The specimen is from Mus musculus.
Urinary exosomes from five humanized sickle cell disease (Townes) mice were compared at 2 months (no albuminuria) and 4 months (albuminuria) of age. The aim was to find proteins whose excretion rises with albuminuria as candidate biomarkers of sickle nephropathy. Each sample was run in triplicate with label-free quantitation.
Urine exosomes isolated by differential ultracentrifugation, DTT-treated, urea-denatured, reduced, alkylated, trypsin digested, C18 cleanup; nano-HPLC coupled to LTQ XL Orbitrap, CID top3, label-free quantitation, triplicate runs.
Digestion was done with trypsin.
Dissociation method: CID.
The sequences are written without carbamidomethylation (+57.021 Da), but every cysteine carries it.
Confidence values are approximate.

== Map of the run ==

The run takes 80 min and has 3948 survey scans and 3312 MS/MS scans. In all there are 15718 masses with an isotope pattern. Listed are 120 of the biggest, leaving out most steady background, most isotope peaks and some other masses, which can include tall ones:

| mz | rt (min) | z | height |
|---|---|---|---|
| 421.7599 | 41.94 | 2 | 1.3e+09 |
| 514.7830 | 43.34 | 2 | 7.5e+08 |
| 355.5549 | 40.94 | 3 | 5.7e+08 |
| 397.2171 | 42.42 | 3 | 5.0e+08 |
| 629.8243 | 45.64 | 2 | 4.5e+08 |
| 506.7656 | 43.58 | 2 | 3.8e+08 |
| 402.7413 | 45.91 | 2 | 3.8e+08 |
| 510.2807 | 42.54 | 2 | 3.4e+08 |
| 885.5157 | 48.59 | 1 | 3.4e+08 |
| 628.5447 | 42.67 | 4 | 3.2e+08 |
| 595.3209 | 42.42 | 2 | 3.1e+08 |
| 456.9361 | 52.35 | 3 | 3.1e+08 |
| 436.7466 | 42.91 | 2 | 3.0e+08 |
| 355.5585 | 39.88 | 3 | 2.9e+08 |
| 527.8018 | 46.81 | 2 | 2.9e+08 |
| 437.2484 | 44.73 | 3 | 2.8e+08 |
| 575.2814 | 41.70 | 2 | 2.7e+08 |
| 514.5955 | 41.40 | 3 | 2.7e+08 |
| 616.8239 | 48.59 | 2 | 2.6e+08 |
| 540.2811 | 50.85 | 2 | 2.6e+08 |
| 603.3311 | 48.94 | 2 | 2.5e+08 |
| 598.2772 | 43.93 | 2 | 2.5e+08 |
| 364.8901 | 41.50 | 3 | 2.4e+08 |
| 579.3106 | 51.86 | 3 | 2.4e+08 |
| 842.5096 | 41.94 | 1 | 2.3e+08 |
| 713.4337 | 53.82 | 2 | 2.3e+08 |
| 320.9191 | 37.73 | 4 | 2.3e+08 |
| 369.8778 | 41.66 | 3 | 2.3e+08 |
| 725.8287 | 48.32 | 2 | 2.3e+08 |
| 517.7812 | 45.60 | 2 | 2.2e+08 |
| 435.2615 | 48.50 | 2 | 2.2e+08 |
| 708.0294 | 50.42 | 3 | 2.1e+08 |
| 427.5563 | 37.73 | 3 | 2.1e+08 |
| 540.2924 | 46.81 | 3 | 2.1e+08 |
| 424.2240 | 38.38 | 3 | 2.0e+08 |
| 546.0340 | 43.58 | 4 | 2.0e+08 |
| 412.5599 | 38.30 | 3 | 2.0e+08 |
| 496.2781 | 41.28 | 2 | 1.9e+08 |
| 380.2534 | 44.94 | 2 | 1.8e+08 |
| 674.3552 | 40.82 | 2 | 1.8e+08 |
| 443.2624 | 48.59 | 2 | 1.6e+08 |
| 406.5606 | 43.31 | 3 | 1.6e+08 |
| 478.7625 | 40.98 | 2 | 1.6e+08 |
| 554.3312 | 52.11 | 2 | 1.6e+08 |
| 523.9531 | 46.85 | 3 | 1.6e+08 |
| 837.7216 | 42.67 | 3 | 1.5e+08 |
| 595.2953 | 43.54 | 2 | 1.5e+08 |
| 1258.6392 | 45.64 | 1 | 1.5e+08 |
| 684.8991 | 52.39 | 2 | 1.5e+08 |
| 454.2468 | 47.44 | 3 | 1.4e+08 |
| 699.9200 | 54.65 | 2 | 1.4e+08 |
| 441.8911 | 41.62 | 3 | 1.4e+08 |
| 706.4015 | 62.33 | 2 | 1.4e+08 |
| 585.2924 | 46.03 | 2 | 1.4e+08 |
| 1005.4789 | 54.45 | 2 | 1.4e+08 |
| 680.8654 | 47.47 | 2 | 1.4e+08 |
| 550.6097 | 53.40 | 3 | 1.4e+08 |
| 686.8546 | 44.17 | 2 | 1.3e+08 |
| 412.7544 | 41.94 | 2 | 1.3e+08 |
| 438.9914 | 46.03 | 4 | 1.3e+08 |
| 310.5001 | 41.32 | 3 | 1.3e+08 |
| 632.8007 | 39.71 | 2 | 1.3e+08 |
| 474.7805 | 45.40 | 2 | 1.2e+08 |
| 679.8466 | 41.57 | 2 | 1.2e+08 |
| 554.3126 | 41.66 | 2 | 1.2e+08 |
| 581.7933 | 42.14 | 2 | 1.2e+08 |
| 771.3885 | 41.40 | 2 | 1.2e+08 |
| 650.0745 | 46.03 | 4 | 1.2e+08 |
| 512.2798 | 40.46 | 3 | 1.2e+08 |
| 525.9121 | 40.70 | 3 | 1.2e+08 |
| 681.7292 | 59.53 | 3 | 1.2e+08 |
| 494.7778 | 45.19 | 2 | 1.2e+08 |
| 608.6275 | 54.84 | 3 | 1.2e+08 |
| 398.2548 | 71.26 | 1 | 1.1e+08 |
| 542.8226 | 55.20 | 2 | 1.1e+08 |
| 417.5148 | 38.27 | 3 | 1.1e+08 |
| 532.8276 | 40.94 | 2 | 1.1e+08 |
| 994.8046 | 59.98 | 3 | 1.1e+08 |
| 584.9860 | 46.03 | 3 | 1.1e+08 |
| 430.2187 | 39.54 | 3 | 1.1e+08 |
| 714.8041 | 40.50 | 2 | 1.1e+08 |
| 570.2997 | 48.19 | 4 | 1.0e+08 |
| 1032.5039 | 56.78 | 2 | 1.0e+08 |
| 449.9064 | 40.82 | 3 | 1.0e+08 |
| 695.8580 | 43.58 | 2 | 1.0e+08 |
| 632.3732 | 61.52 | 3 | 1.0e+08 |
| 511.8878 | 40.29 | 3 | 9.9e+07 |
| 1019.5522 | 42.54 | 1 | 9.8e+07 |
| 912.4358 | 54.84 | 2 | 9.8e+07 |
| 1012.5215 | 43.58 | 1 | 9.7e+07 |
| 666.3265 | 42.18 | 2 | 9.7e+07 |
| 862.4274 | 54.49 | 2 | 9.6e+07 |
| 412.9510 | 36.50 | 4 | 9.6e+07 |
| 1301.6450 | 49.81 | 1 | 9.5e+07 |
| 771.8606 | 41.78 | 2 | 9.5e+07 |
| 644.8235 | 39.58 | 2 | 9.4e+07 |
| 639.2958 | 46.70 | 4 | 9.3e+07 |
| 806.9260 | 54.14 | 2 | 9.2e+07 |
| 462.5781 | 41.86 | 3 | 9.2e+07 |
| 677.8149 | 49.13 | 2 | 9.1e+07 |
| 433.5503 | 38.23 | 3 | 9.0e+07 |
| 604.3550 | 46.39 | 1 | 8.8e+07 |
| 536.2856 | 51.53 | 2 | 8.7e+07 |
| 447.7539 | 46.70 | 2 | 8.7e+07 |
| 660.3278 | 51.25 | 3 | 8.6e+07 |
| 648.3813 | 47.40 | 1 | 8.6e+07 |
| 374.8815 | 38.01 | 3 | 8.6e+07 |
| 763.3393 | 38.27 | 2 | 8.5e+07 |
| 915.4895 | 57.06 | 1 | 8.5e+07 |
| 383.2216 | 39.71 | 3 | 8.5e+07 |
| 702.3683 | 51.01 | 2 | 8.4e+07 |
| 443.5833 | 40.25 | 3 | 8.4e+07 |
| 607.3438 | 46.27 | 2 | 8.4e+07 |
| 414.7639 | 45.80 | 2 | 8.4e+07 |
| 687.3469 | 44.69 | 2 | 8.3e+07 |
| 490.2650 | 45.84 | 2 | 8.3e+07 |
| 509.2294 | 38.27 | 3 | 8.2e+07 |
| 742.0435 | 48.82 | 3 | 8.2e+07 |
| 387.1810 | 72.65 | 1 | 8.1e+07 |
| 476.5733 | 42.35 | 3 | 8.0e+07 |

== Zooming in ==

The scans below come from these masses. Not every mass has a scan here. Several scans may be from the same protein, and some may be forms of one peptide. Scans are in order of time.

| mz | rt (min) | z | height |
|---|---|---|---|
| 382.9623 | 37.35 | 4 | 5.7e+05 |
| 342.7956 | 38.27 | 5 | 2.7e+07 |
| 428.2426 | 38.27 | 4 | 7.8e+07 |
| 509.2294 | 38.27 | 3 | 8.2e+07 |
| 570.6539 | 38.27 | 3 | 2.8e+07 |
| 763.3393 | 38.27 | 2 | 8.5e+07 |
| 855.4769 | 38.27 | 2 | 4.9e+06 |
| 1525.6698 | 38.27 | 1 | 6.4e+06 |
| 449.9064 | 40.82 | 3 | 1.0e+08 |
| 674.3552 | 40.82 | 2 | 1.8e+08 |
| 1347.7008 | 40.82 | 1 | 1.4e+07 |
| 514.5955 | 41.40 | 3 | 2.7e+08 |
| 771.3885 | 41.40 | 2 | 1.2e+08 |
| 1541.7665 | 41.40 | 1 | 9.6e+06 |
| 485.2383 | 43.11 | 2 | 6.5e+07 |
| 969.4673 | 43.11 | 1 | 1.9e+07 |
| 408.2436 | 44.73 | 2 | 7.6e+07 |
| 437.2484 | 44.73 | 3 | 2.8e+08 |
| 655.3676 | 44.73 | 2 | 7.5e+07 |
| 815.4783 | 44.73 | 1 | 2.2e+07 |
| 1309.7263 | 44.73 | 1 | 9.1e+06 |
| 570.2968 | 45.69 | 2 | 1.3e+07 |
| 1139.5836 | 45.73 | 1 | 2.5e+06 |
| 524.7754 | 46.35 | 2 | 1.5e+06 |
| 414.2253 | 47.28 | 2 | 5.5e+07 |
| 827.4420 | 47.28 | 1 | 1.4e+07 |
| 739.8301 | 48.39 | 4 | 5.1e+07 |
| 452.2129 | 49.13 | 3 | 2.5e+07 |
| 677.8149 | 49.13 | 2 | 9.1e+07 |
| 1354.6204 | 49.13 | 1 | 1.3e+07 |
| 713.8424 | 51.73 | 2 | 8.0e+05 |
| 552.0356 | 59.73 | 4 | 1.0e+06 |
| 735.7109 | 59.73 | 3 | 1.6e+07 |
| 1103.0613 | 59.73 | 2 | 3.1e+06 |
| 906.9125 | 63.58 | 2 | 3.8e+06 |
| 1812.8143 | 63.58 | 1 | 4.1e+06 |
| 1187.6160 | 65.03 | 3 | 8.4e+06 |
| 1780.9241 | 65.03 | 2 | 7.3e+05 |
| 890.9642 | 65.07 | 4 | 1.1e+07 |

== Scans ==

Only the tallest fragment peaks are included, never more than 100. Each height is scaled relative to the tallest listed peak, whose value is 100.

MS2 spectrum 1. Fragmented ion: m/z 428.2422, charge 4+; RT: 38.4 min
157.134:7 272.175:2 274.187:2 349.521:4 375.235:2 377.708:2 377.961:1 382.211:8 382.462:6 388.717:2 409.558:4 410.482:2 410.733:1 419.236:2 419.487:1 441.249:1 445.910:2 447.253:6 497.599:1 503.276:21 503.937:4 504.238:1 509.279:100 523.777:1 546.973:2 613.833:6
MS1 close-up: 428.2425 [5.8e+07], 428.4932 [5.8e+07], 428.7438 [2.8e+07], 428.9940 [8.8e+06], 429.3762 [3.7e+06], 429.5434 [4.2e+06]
Top hit: AIWIANKHTGKDTVR
Posterior probability: 0.99
Peak labels: y13+++ = 509.279, y13++++ = 382.211, a2 = 157.134, y12+++ = 447.253, y11++ = 613.833, y13++++ iso1 = 382.462, y11+++ = 409.558, y14+++ = 546.973, y7++ = 388.717, y2 = 274.187, y3 = 375.235, y14++++ = 410.482, b12+++ = 445.910, y14++++ iso1 = 410.733

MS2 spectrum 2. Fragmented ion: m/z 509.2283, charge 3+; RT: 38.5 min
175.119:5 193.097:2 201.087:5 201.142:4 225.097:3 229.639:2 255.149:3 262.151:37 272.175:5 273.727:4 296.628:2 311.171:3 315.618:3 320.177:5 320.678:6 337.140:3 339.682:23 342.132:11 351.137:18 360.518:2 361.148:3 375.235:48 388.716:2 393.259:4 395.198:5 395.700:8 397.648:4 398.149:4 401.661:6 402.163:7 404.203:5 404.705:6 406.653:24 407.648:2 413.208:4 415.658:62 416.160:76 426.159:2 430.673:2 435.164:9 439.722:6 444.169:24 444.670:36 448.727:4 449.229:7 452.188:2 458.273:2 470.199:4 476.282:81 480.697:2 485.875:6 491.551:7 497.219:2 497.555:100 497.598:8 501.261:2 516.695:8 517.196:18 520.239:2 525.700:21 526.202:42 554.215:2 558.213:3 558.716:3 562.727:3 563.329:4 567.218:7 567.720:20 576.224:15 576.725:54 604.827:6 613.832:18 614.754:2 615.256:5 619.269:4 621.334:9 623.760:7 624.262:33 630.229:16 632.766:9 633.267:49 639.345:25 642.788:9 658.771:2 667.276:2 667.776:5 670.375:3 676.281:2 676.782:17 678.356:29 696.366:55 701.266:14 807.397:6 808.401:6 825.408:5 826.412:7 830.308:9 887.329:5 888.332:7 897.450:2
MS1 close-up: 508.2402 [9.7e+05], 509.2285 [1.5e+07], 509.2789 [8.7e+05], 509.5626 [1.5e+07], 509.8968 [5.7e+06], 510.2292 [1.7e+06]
Top hit: SHSSACAEGYTLSR
Posterior probability: 0.99
Peak labels: y4 = 476.282, b8++ = 415.658, y6 = 696.366, y3 = 375.235, y2 = 262.151, y6-H2O = 678.356, y5 = 639.345, b8-H2O++ = 406.653, b9++ = 444.169, y6-H2O++ = 339.682, b10++ = 525.700, b7++ = 351.137, b6 = 630.229, b11++ = 576.224, b7 = 701.266, b7-H2O++ = 342.132, b12++ = 632.766, b8 = 830.308, y5-H2O = 621.334, b9-H2O++ = 435.164, b10-H2O++ = 516.695, b11-H2O++ = 567.218, b12-H2O++ = 623.760, y8-H2O++ = 439.722, y7-H2O = 807.397, internal-AE = 201.087, y7 = 825.408, y5++ = 320.177, y7-H2O++ = 404.203, y1 = 175.119, b9 = 887.329, y8++ = 448.727, b5 = 470.199, y7++ = 413.208, b6++ = 315.618, b2 = 225.097, y5-H2O++ = 311.171, b5-H2O = 452.188, b13++ = 676.281, b13-H2O++ = 667.276, y4-H2O++ = 229.639, y4-H2O = 458.273

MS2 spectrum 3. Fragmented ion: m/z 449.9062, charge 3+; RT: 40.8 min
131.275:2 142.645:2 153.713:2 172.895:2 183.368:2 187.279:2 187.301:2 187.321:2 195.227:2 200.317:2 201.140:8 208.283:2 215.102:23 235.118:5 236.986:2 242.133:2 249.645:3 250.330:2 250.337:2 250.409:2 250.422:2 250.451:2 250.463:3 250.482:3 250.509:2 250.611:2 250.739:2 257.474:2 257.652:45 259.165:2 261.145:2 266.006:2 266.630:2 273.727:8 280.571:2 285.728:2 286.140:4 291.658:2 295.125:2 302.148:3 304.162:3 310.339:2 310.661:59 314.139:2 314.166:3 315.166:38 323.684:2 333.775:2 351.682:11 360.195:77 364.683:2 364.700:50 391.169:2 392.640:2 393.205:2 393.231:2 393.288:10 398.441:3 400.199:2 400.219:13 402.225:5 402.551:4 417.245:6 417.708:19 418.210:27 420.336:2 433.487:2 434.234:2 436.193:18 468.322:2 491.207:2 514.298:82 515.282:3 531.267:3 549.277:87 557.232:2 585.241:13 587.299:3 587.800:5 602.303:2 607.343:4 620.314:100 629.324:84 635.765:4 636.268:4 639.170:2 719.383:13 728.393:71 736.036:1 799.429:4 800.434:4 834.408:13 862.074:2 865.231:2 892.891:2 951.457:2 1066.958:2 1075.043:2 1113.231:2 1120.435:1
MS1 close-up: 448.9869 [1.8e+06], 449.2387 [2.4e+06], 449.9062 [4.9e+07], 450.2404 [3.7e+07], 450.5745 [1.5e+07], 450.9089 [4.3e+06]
Top hit: HPSNIAVDPIER
Posterior probability: 0.99
Peak labels: b6 = 620.314, b5 = 549.277, y5 = 629.324, y4 = 514.298, b7++ = 360.195, y6 = 728.393, b6++ = 310.661, y6++ = 364.700, y4++ = 257.652, y5++ = 315.166, internal-VD = 215.102, b8++ = 417.708, b4 = 436.193, b8 = 834.408, y7++ = 400.219, b7 = 719.383, b7-NH3++ = 351.682, y3 = 417.245, b2 = 235.118, internal-AVD = 286.140, y7 = 799.429, y2 = 304.162, b11++ = 587.299, b6-NH3++ = 302.148, b5-H2O = 531.267, b5-NH3++ = 266.630, b6-H2O = 602.303

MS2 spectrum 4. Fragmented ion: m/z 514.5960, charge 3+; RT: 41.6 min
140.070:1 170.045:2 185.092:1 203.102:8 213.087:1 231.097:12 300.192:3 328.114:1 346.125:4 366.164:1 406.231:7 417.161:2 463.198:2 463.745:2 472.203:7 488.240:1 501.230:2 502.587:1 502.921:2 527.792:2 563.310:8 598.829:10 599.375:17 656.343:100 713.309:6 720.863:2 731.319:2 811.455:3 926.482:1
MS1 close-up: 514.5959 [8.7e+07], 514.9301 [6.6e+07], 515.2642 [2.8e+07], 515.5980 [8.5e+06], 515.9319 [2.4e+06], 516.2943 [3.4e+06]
Top hit: TEDAAKDPDPELLK
Posterior probability: 0.99
Peak labels: y12++ = 656.343, y5 = 599.375, b2 = 231.097, y11++ = 598.829, a2 = 203.102, y10++ = 563.310, b9++ = 472.203, y7++ = 406.231, b7-H2O = 713.309, b3 = 346.125, y5++ = 300.192, y7 = 811.455, y9++ = 527.792, b7 = 731.319, b9-H2O++ = 463.198, y13++ = 720.863, b4 = 417.161, y8++ = 463.745, b2-H2O = 213.087, b7++ = 366.164, y8 = 926.482, b3-H2O = 328.114

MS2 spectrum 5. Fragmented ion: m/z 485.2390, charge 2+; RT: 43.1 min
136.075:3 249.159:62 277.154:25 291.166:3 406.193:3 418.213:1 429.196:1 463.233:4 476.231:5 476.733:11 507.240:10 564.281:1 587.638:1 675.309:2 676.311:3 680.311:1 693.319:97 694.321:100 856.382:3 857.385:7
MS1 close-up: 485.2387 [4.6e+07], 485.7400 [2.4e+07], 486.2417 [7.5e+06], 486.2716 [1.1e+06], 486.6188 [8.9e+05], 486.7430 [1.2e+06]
Top hit: IYWTDSGK
Posterior probability: 0.99
Peak labels: y6 = 693.319, a2 = 249.159, b2 = 277.154, y5 = 507.240, parent-H2O++ = 476.231, b3 = 463.233, y3 = 291.166, y7 = 856.382, imm Y = 136.075, y4 = 406.193, y6-H2O = 675.309, b4 = 564.281

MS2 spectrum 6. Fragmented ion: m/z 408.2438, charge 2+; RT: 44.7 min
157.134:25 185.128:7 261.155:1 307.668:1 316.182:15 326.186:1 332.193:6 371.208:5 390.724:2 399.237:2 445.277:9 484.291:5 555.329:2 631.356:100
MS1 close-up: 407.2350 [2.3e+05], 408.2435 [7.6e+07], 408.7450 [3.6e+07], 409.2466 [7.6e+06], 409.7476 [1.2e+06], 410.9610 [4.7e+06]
Top hit: AIWIANK
Posterior probability: 0.98
Peak labels: y5 = 631.356, a2 = 157.134, y5++ = 316.182, y4 = 445.277, b2 = 185.128, y3 = 332.193, b4 = 484.291, b3 = 371.208, b5 = 555.329, parent-H2O++ = 399.237, y2 = 261.155, y5-NH3++ = 307.668

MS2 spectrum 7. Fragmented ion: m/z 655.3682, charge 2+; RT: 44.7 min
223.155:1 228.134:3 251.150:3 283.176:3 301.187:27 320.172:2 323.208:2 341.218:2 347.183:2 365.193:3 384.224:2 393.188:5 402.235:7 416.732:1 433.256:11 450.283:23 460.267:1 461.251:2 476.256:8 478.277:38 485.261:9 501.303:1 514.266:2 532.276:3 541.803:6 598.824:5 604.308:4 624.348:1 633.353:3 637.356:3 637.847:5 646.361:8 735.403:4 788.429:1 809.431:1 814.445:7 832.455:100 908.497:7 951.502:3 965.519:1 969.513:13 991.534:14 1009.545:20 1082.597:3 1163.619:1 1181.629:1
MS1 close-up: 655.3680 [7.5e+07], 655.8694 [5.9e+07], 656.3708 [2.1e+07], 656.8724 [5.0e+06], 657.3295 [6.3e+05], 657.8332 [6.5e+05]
Top hit: INLHPSFVTPGK
Posterior probability: 0.99
Peak labels: y8 = 832.455, b4 = 478.277, y3 = 301.187, a4 = 450.283, b9 = 1009.545, b9-H2O = 991.534, y9 = 969.513, y9++ = 485.261, y9-H2O++ = 476.256, parent-H2O++ = 646.361, y4 = 402.235, b8 = 908.497, y8-H2O = 814.445, y10++ = 541.803, y11++ = 598.824, y7 = 735.403, b2 = 228.134, internal-LH = 251.150, y3-H2O = 283.176, internal-NLH = 365.193, internal-PSFVT = 532.276, y10 = 1082.597, y9-H2O = 951.502, b4-NH3 = 461.251, b3 = 341.218, b3-H2O = 323.208, y4-H2O = 384.224, b11 = 1163.619, internal-LH-CO = 223.155, b7 = 809.431, b4-H2O = 460.267, y5 = 501.303, y8++ = 416.732

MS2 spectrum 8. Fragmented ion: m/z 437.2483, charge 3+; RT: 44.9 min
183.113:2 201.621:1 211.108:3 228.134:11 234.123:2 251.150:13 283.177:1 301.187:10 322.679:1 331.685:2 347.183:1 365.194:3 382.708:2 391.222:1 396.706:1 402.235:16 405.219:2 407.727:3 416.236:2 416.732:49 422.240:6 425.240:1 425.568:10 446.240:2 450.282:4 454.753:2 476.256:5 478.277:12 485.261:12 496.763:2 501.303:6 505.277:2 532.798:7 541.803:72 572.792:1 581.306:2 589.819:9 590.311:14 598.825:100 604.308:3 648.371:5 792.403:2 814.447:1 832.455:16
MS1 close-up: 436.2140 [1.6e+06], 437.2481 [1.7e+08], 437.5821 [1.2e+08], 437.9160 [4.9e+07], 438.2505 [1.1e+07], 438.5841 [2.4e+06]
Same neutral mass as scan 7, in a different charge state and at about the same time. Recurring here: that scan's y3, y4, y5, y8, y8++, y9++, y10++ and y11++.
Top hit: INLHPSFVTPGK
Posterior probability: 0.99
Peak labels: y11++ = 598.825, y10++ = 541.803, y8++ = 416.732, y4 = 402.235, y8 = 832.455, y11-NH3++ = 590.311, internal-LH = 251.150, b4 = 478.277, y9++ = 485.261, b2 = 228.134, y3 = 301.187, y11-H2O++ = 589.819, y10-H2O++ = 532.798, y5 = 501.303, y6 = 648.371, y9-H2O++ = 476.256, a4 = 450.282, internal-NLH = 365.194, b2-NH3 = 211.108, y8-H2O++ = 407.727, b7-NH3 = 792.403, b6++ = 331.685, b8-NH3++ = 446.240, b8++ = 454.753, b7++ = 405.219, b9-NH3++ = 496.763, b9++ = 505.277, b7-NH3++ = 396.706, b6-H2O++ = 322.679, y4++ = 201.621, y8-H2O = 814.447, y3-H2O = 283.177

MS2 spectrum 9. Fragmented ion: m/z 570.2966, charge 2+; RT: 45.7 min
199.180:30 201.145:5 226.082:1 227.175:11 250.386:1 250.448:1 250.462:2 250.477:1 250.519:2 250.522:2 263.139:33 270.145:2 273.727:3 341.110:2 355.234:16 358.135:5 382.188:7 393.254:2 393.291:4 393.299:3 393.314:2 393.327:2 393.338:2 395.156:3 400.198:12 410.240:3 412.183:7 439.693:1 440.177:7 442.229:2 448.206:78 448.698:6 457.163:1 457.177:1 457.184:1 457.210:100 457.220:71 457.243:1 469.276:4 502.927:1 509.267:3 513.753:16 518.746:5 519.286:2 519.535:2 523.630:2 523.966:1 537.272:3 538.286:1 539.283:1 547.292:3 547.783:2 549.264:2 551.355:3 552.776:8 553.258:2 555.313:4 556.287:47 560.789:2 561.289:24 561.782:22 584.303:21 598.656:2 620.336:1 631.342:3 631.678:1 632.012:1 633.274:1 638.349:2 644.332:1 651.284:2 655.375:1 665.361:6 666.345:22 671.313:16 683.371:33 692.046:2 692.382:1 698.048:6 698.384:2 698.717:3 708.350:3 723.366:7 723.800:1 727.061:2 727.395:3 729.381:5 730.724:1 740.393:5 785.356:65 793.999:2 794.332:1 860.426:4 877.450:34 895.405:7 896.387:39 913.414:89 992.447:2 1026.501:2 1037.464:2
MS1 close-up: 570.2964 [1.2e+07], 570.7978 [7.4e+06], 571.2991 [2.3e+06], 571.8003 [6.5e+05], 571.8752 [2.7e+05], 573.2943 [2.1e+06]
Top hit: LIQNDVGHPF
Posterior probability: 0.99
Peak labels: y8++ = 457.210, y8 = 913.414, y8-H2O++ = 448.206, y4 = 457.220, y7 = 785.356, y5 = 556.287, y8-NH3 = 896.387, b8 = 877.450, b6 = 683.371, y2 = 263.139, a2 = 199.180, parent-H2O++ = 561.289, parent-NH3++ = 561.782, b6-NH3 = 666.345, b5 = 584.303, y9++ = 513.753, b3 = 355.234, y6 = 671.313, y3 = 400.198, b2 = 227.175, y3-H2O = 382.188, b7-NH3 = 723.366, y8-H2O = 895.405, y8-NH3++ = 448.698, b6-H2O = 665.361, b7 = 740.393, internal-QND = 358.135, b8-NH3 = 860.426, b4 = 469.276, y9 = 1026.501, a6 = 655.375

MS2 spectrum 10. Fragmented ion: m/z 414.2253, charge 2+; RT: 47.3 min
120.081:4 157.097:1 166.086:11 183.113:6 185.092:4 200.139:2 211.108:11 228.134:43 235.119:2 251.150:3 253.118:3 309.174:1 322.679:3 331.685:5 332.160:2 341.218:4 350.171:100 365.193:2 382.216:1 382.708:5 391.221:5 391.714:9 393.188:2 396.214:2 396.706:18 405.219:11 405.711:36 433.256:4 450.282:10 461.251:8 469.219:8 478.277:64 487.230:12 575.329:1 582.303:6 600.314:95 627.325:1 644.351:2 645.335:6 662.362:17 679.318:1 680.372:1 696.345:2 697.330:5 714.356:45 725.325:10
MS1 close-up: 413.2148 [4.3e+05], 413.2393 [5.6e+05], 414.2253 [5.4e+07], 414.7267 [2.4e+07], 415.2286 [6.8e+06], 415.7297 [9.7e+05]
Against scan 7, the neutral mass is about 482.29 Da lighter. Shared peaks include that scan's b2, b3 and b4. Shifted by that mass: that scan's y7 to 253.118 (y2 here), y8 to 350.171 (y3 here), y9 to 487.230 (y4 here), y10 to 600.314 (y5 here).
Top hit: INLHPSF
Posterior probability: 0.99
Peak labels: y3 = 350.171, y5 = 600.314, b4 = 478.277, y6 = 714.356, b2 = 228.134, parent-NH3++ = 405.711, b6 = 662.362, y4 = 487.230, y1 = 166.086, b2-NH3 = 211.108, parent-H2O++ = 405.219, a4 = 450.282, y4-H2O = 469.219, b4-NH3 = 461.251, y5-H2O = 582.303, b6-NH3 = 645.335, y6-NH3 = 697.330, b6++ = 331.685, b3 = 341.218, internal-PS = 185.092, imm F = 120.081, b6-H2O++ = 322.679, y2 = 253.118, internal-LH = 251.150, y3-H2O = 332.160, y6-H2O = 696.345, b6-H2O = 644.351, internal-NLH = 365.193, a2 = 200.139, internal-HP = 235.119, b5 = 575.329, internal-PS-CO = 157.097

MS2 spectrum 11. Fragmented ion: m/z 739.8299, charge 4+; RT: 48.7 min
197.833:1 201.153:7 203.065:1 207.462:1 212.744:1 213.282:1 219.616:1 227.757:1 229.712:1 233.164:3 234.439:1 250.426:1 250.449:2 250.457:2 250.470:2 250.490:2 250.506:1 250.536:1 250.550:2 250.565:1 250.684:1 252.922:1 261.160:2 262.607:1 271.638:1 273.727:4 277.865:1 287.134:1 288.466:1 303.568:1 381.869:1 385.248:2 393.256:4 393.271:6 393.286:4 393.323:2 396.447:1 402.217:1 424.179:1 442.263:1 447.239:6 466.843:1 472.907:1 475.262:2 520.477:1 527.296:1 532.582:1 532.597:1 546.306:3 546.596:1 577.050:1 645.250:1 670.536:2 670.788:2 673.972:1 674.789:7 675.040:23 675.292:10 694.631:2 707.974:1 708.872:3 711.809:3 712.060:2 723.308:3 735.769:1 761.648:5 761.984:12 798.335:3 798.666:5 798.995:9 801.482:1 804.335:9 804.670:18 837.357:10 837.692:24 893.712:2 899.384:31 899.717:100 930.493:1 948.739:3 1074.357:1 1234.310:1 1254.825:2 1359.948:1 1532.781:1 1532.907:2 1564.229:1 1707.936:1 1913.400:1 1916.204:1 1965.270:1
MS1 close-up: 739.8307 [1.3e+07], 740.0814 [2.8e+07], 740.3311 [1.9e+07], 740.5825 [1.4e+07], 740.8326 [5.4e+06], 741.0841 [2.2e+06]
Top hit: none found

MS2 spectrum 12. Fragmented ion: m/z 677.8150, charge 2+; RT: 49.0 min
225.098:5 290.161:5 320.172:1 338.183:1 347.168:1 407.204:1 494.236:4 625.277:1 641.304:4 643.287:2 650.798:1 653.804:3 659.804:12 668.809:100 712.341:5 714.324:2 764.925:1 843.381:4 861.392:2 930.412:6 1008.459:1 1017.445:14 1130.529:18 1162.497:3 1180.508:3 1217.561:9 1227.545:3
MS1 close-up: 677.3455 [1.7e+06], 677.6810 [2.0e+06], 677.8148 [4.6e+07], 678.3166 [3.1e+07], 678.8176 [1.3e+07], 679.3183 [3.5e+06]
Top hit: HSLSSMAFFGDR
Posterior probability: 0.99
Peak labels: parent-H2O++ = 668.809, y10 = 1130.529, y9 = 1017.445, y11 = 1217.561, y8 = 930.412, y6 = 712.341, b2 = 225.098, y5 = 641.304, y7 = 843.381, y4 = 494.236, b11-H2O = 1162.497, b11 = 1180.508, b7 = 714.324, b6 = 643.287, b8 = 861.392, b4-H2O = 407.204, b6-H2O = 625.277, b9 = 1008.459, b3 = 338.183, y3 = 347.168, b3-H2O = 320.172

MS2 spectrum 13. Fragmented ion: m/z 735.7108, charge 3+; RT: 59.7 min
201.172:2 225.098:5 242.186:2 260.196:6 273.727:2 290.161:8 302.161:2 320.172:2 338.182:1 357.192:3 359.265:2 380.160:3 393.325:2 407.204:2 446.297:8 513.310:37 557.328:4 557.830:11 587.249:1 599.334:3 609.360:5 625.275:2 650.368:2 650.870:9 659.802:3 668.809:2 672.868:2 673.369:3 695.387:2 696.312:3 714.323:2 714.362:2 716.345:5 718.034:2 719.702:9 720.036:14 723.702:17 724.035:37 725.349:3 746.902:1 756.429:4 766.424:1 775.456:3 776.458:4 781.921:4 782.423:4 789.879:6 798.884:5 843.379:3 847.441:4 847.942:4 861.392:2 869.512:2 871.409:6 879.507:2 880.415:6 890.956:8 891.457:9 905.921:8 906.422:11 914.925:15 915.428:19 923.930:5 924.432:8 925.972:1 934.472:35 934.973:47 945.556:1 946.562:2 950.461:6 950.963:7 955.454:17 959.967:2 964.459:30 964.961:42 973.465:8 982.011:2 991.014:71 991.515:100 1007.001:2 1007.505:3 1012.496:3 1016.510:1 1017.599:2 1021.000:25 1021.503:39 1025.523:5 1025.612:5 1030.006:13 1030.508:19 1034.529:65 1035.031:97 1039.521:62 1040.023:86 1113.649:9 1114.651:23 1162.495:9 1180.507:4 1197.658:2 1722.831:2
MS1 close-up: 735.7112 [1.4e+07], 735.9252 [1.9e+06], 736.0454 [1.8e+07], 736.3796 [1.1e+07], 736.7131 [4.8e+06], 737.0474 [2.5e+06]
Compared with scan 12, this peptide measures about 850.50 Da heavier. Shared peaks include scan 12's b2, b3, b7, b8 and b11. Shifted by that mass: that scan's y3 to 1197.658 (y10 here).
Top hit: HSLSSMAFFGDRIFYSVLK
Posterior probability: 0.99
Peak labels: y17++ iso1 = 991.515, y18++ iso1 = 1035.031, y17++ = 991.014, y18++ = 1034.529, y16++ iso1 = 934.973, b17-NH3++ = 964.961, b18-NH3++ = 1021.503, y8++ = 513.310, y16++ = 934.472, b17-H2O++ = 964.459, b18-H2O++ = 1021.000, b18++ iso1 = 1030.508, b16-H2O++ iso1 = 915.428, b16-H2O++ = 914.925, b18++ = 1030.006, y15++ iso1 = 891.457, b11-H2O = 1162.495, b17++ = 973.465, b16++ iso1 = 924.432, y15++ = 890.956, y4 = 446.297, b15-H2O++ = 871.409, b14-H2O++ = 789.879, y2 = 260.196, b15++ = 880.415, b14++ = 798.884, b2 = 225.098, y5 = 609.360, y8 = 1025.612, b13-H2O++ = 716.345, b16++ = 923.930, y18-H2O++ = 1025.523, y14++ iso1 = 847.942, y13++ iso1 = 782.423, b11 = 1180.507, y6 = 756.429, y13++ = 781.921, y14++ = 847.441, b8-H2O = 843.379, b12-H2O++ = 659.802, y10++ = 599.334, y11++ iso1 = 673.369, b7-H2O = 696.312, b13++ = 725.349, b8 = 861.392, y11++ = 672.868, y7 = 869.512, b7 = 714.323, b6-H2O = 625.275, b12++ = 668.809, y10 = 1197.658, y3 = 359.265, b3-H2O = 320.172, y2-H2O = 242.186, y17-H2O++ = 982.011, b4-H2O = 407.204, b3 = 338.182

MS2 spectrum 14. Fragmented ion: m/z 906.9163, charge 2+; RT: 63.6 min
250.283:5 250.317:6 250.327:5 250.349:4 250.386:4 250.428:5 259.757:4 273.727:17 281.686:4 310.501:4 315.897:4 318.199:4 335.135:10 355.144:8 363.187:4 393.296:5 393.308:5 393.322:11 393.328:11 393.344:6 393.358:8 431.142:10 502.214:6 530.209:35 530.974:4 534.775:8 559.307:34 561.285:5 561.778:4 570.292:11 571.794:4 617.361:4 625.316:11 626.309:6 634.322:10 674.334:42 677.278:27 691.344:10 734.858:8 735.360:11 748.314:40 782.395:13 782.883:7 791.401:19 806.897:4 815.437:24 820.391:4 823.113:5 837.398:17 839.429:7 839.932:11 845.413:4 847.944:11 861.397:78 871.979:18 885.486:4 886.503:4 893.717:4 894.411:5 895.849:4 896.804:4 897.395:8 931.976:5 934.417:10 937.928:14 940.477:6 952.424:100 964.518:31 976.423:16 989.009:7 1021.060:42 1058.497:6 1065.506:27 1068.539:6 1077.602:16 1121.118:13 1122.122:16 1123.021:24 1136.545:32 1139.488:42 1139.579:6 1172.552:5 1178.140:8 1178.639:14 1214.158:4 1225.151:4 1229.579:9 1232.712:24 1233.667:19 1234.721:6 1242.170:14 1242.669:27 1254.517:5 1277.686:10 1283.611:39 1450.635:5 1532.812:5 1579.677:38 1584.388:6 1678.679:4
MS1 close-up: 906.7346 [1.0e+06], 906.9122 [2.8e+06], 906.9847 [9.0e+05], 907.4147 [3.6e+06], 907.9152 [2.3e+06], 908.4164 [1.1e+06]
Top hit: (pyro)-QMGMVFALDYDPVESK
Posterior probability: 0.99
Peak labels: y8 = 952.424, b8 = 861.397, y6 = 674.334, b10 = 1139.488, b7 = 748.314, y11 = 1283.611, b14 = 1579.677, b5 = 530.209, y5 = 559.307, y10 = 1136.545, y9 = 1065.506, b6 = 677.278, y7 = 837.398, b9 = 976.423, y8-H2O = 934.417, b4 = 431.142, a5 = 502.214, b11 = 1254.517, b13 = 1450.635, y3 = 363.187

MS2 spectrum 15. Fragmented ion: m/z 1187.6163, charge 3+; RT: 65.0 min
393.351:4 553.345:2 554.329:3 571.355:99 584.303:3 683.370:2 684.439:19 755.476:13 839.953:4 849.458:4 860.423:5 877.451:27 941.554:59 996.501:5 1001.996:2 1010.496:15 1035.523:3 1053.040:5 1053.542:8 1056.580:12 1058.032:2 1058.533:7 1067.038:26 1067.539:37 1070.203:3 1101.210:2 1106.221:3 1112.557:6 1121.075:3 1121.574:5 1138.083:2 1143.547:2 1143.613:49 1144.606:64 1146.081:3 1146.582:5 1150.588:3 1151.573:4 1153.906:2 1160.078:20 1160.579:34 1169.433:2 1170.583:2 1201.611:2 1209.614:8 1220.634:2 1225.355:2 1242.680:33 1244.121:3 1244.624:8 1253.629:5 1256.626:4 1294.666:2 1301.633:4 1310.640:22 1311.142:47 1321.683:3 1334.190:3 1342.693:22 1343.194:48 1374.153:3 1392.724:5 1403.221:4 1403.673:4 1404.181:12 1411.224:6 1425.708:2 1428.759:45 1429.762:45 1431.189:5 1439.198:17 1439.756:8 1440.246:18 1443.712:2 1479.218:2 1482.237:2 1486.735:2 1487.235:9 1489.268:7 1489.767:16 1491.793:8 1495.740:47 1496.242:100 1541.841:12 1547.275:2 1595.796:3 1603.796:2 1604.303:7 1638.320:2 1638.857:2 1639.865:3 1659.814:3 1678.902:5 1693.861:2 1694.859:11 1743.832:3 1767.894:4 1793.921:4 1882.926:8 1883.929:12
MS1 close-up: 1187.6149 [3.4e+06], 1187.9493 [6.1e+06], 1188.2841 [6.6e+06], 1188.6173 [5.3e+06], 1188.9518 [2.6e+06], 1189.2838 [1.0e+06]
Relative to scan 9, this peptide measures about 2421.25 Da heavier. Recurring here: scan 9's b5, b6 and b8.
Top hit: LIQNDVGHPFSLAVFEDHLWVSDWAIPSVIR
Posterior probability: 0.99
Peak labels: b26++ iso1 = 1496.242, y5 = 571.355, y10 iso1 = 1144.606, y8 = 941.554, y10 = 1143.613, y23++ iso1 = 1343.194, b23++ iso1 = 1311.142, b26++ = 1495.740, y12 iso1 = 1429.762, y12 = 1428.759, b19++ iso1 = 1067.539, b20++ iso1 = 1160.579, y11 = 1242.680, b8 = 877.451, b19++ = 1067.038, y23++ = 1342.693, b23++ = 1310.640, b20++ = 1160.078, y6 = 684.439, b25++ = 1439.198, y26++ iso1 = 1489.767, b18++ = 1010.496, y7 = 755.476, y13 = 1541.841, b17 iso1 = 1883.929, b24++ iso1 = 1404.181, y9 = 1056.580, b26-NH3++ = 1487.235, b17 = 1882.926, b14 = 1491.793, b22-NH3++ = 1244.624, b21++ = 1209.614, y26++ = 1489.268, b19-NH3++ = 1058.533, y28++ iso1 = 1604.303, y24++ = 1411.224, b13 = 1392.724, b10 = 1121.574, b8-NH3 = 860.423, y14 = 1678.902, b20-NH3++ = 1151.573, y14++ = 839.953, y15 = 1793.921, b24++ = 1403.673, b16 = 1767.894, a8 = 849.458, b23-H2O++ = 1301.633, b5 = 584.303, y23-NH3++ = 1334.190, y17++ = 1035.523, b15 iso1 = 1639.865, b22-H2O++ = 1244.121, b12 = 1321.683, y5-NH3 = 554.329, y5-H2O = 553.345, b19-H2O++ = 1058.032, b15 = 1638.857, y28++ = 1603.796, b30++ = 1693.861, b6 = 683.370, y21++ = 1220.634, b26-H2O++ = 1486.735

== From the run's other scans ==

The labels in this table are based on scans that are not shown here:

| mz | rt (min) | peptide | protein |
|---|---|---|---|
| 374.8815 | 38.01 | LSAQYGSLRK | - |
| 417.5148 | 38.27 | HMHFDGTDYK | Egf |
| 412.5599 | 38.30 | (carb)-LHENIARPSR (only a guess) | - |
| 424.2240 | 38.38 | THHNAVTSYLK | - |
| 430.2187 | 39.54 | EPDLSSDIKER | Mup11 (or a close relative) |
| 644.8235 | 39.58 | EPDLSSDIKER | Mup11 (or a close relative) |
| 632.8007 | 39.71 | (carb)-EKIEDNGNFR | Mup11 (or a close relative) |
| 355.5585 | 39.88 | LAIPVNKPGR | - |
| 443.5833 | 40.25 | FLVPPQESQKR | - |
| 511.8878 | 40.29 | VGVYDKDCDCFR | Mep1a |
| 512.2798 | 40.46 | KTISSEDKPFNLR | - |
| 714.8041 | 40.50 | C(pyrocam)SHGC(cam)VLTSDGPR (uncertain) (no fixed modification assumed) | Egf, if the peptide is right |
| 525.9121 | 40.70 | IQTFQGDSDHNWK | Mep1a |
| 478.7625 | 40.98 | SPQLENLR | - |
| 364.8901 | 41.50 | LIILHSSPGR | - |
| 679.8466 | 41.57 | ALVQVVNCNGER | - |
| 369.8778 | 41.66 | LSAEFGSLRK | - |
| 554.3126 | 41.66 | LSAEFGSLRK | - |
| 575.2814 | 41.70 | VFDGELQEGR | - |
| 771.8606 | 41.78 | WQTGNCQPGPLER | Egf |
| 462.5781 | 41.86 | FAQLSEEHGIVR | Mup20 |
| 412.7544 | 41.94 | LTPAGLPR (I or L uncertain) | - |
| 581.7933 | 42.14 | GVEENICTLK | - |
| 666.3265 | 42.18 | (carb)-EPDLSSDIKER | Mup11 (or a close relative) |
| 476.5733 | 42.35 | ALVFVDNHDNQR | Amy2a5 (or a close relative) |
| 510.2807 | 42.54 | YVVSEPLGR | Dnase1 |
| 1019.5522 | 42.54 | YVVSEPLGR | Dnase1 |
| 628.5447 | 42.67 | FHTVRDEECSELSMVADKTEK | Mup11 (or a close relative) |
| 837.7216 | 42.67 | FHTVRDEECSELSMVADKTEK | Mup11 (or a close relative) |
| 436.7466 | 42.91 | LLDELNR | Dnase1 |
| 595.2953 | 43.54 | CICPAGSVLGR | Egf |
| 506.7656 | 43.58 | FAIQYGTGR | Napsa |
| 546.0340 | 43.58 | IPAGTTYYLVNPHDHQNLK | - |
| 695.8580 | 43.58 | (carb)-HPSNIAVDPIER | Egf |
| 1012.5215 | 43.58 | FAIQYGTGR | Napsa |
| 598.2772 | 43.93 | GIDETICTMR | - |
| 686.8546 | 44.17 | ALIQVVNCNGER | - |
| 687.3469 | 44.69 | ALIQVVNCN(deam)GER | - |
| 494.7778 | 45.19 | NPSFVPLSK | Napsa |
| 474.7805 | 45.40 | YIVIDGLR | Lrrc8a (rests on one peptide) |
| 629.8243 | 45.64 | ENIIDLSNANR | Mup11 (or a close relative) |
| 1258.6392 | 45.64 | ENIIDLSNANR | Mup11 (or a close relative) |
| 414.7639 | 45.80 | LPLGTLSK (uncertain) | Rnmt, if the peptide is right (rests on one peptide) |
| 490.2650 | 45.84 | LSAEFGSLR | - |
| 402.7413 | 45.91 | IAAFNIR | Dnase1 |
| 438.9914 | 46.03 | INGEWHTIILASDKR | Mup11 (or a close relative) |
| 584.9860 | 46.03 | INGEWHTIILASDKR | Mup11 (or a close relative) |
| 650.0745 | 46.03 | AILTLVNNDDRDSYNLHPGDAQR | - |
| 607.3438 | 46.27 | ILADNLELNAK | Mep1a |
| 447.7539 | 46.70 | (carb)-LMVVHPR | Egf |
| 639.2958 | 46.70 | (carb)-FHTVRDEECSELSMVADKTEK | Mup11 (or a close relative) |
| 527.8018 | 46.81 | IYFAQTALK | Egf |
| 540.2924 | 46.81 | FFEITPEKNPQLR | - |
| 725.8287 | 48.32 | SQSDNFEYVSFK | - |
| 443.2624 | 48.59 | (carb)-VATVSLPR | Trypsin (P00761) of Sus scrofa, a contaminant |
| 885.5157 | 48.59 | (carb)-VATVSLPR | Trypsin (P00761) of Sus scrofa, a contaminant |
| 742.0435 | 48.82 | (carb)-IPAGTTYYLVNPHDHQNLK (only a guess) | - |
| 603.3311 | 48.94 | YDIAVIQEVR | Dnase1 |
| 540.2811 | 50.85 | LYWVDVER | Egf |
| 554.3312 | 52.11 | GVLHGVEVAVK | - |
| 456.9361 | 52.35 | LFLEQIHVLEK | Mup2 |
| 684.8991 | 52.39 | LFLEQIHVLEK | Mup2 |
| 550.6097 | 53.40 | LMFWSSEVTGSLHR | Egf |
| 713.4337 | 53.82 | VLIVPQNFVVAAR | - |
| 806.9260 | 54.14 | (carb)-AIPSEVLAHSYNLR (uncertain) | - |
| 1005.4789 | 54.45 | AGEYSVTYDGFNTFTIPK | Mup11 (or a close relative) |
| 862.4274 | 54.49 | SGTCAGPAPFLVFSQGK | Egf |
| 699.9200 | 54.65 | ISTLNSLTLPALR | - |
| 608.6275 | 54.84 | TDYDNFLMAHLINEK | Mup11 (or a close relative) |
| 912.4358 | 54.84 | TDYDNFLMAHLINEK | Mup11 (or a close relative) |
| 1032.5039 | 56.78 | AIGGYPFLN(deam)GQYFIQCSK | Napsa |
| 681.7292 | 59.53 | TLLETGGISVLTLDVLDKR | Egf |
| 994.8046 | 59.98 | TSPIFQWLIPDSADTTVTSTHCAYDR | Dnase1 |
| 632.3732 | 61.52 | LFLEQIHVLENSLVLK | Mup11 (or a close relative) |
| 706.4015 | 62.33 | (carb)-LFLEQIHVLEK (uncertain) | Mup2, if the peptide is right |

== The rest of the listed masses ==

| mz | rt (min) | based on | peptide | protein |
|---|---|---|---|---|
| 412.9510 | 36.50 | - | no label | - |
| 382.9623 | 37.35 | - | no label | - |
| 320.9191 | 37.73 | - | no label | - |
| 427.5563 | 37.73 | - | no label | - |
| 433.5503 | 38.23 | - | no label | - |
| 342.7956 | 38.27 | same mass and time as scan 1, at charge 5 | AIWIANKHTGKDTVR | Egf |
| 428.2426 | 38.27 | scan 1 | AIWIANKHTGKDTVR | Egf |
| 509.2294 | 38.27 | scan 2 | SHSSACAEGYTLSR | Egf |
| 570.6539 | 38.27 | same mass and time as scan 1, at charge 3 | AIWIANKHTGKDTVR | Egf |
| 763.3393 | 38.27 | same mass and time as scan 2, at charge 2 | SHSSACAEGYTLSR | Egf |
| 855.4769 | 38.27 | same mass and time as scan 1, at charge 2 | AIWIANKHTGKDTVR | Egf |
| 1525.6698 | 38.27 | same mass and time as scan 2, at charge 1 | SHSSACAEGYTLSR | Egf |
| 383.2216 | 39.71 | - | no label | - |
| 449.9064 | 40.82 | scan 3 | HPSNIAVDPIER | Egf |
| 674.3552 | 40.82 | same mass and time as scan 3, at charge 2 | HPSNIAVDPIER | Egf |
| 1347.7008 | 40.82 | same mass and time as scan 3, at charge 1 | HPSNIAVDPIER | Egf |
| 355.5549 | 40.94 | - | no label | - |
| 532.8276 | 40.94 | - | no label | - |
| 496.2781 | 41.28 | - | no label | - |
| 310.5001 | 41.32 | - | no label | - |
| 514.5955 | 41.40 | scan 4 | TEDAAKDPDPELLK | Egf |
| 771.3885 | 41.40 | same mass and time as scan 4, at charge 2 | TEDAAKDPDPELLK | Egf |
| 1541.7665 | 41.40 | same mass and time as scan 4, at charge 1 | TEDAAKDPDPELLK | Egf |
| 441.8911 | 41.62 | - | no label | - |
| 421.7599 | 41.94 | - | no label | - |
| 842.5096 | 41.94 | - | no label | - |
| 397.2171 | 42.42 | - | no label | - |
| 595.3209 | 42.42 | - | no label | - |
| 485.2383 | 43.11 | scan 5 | IYWTDSGK | Egf |
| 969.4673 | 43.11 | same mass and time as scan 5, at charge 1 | IYWTDSGK | Egf |
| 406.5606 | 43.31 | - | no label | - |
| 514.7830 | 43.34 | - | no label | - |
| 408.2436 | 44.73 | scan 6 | AIWIANK | Egf |
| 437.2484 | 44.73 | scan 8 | INLHPSFVTPGK | Egf |
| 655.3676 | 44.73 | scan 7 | INLHPSFVTPGK | Egf |
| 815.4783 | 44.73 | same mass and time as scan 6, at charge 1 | AIWIANK | Egf |
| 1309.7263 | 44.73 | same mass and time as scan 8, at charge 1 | INLHPSFVTPGK | Egf |
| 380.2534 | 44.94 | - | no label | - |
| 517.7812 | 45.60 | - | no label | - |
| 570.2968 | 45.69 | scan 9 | LIQNDVGHPF | Egf |
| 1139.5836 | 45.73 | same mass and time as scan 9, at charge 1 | LIQNDVGHPF | Egf |
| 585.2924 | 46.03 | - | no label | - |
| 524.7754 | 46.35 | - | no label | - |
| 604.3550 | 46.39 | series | probably an ethoxylated polymer, in a series with steps of C2H4O | - |
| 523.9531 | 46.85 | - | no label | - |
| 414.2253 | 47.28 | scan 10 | INLHPSF | Egf |
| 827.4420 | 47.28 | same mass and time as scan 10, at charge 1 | INLHPSF | Egf |
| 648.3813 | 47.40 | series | probably an ethoxylated polymer, in a series with steps of C2H4O | - |
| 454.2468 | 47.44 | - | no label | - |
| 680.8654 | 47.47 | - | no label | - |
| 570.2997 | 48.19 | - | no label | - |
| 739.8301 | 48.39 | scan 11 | no label | - |
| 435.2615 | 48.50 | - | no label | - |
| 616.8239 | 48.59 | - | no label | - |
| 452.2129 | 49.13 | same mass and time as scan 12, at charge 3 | HSLSSMAFFGDR | Egf |
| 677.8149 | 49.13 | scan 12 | HSLSSMAFFGDR | Egf |
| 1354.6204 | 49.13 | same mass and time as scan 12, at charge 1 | HSLSSMAFFGDR | Egf |
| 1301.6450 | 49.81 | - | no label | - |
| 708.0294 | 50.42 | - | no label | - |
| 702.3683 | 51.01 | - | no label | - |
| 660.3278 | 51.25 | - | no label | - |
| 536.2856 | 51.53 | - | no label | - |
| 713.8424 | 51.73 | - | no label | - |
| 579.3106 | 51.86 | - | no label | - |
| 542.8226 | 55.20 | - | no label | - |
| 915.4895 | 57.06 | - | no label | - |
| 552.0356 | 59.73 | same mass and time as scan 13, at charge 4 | HSLSSMAFFGDRIFYSVLK | Egf |
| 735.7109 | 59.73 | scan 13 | HSLSSMAFFGDRIFYSVLK | Egf |
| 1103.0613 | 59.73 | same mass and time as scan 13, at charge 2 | HSLSSMAFFGDRIFYSVLK | Egf |
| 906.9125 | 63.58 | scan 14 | (pyro)-QMGMVFALDYDPVESK | Egf |
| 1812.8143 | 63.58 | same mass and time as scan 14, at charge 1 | (pyro)-QMGMVFALDYDPVESK | Egf |
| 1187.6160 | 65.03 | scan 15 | LIQNDVGHPFSLAVFEDHLWVSDWAIPSVIR | Egf |
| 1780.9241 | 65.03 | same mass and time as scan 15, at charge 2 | LIQNDVGHPFSLAVFEDHLWVSDWAIPSVIR | Egf |
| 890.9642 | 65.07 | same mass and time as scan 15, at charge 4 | LIQNDVGHPFSLAVFEDHLWVSDWAIPSVIR | Egf |
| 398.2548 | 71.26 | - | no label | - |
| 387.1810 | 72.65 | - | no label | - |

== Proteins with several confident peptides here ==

- Scans 1, 2, 3, 4, 5, 6, 7, 8, 9, 10, 12, 13, 14 and 15: 13 peptides of Pro-epidermal growth factor (Egf, P01132). These scans cover residues 166-177, 253-271, 274-300, 312-325, 342-355, 516-531, 575-582 and 685-715 of its 1217 residues.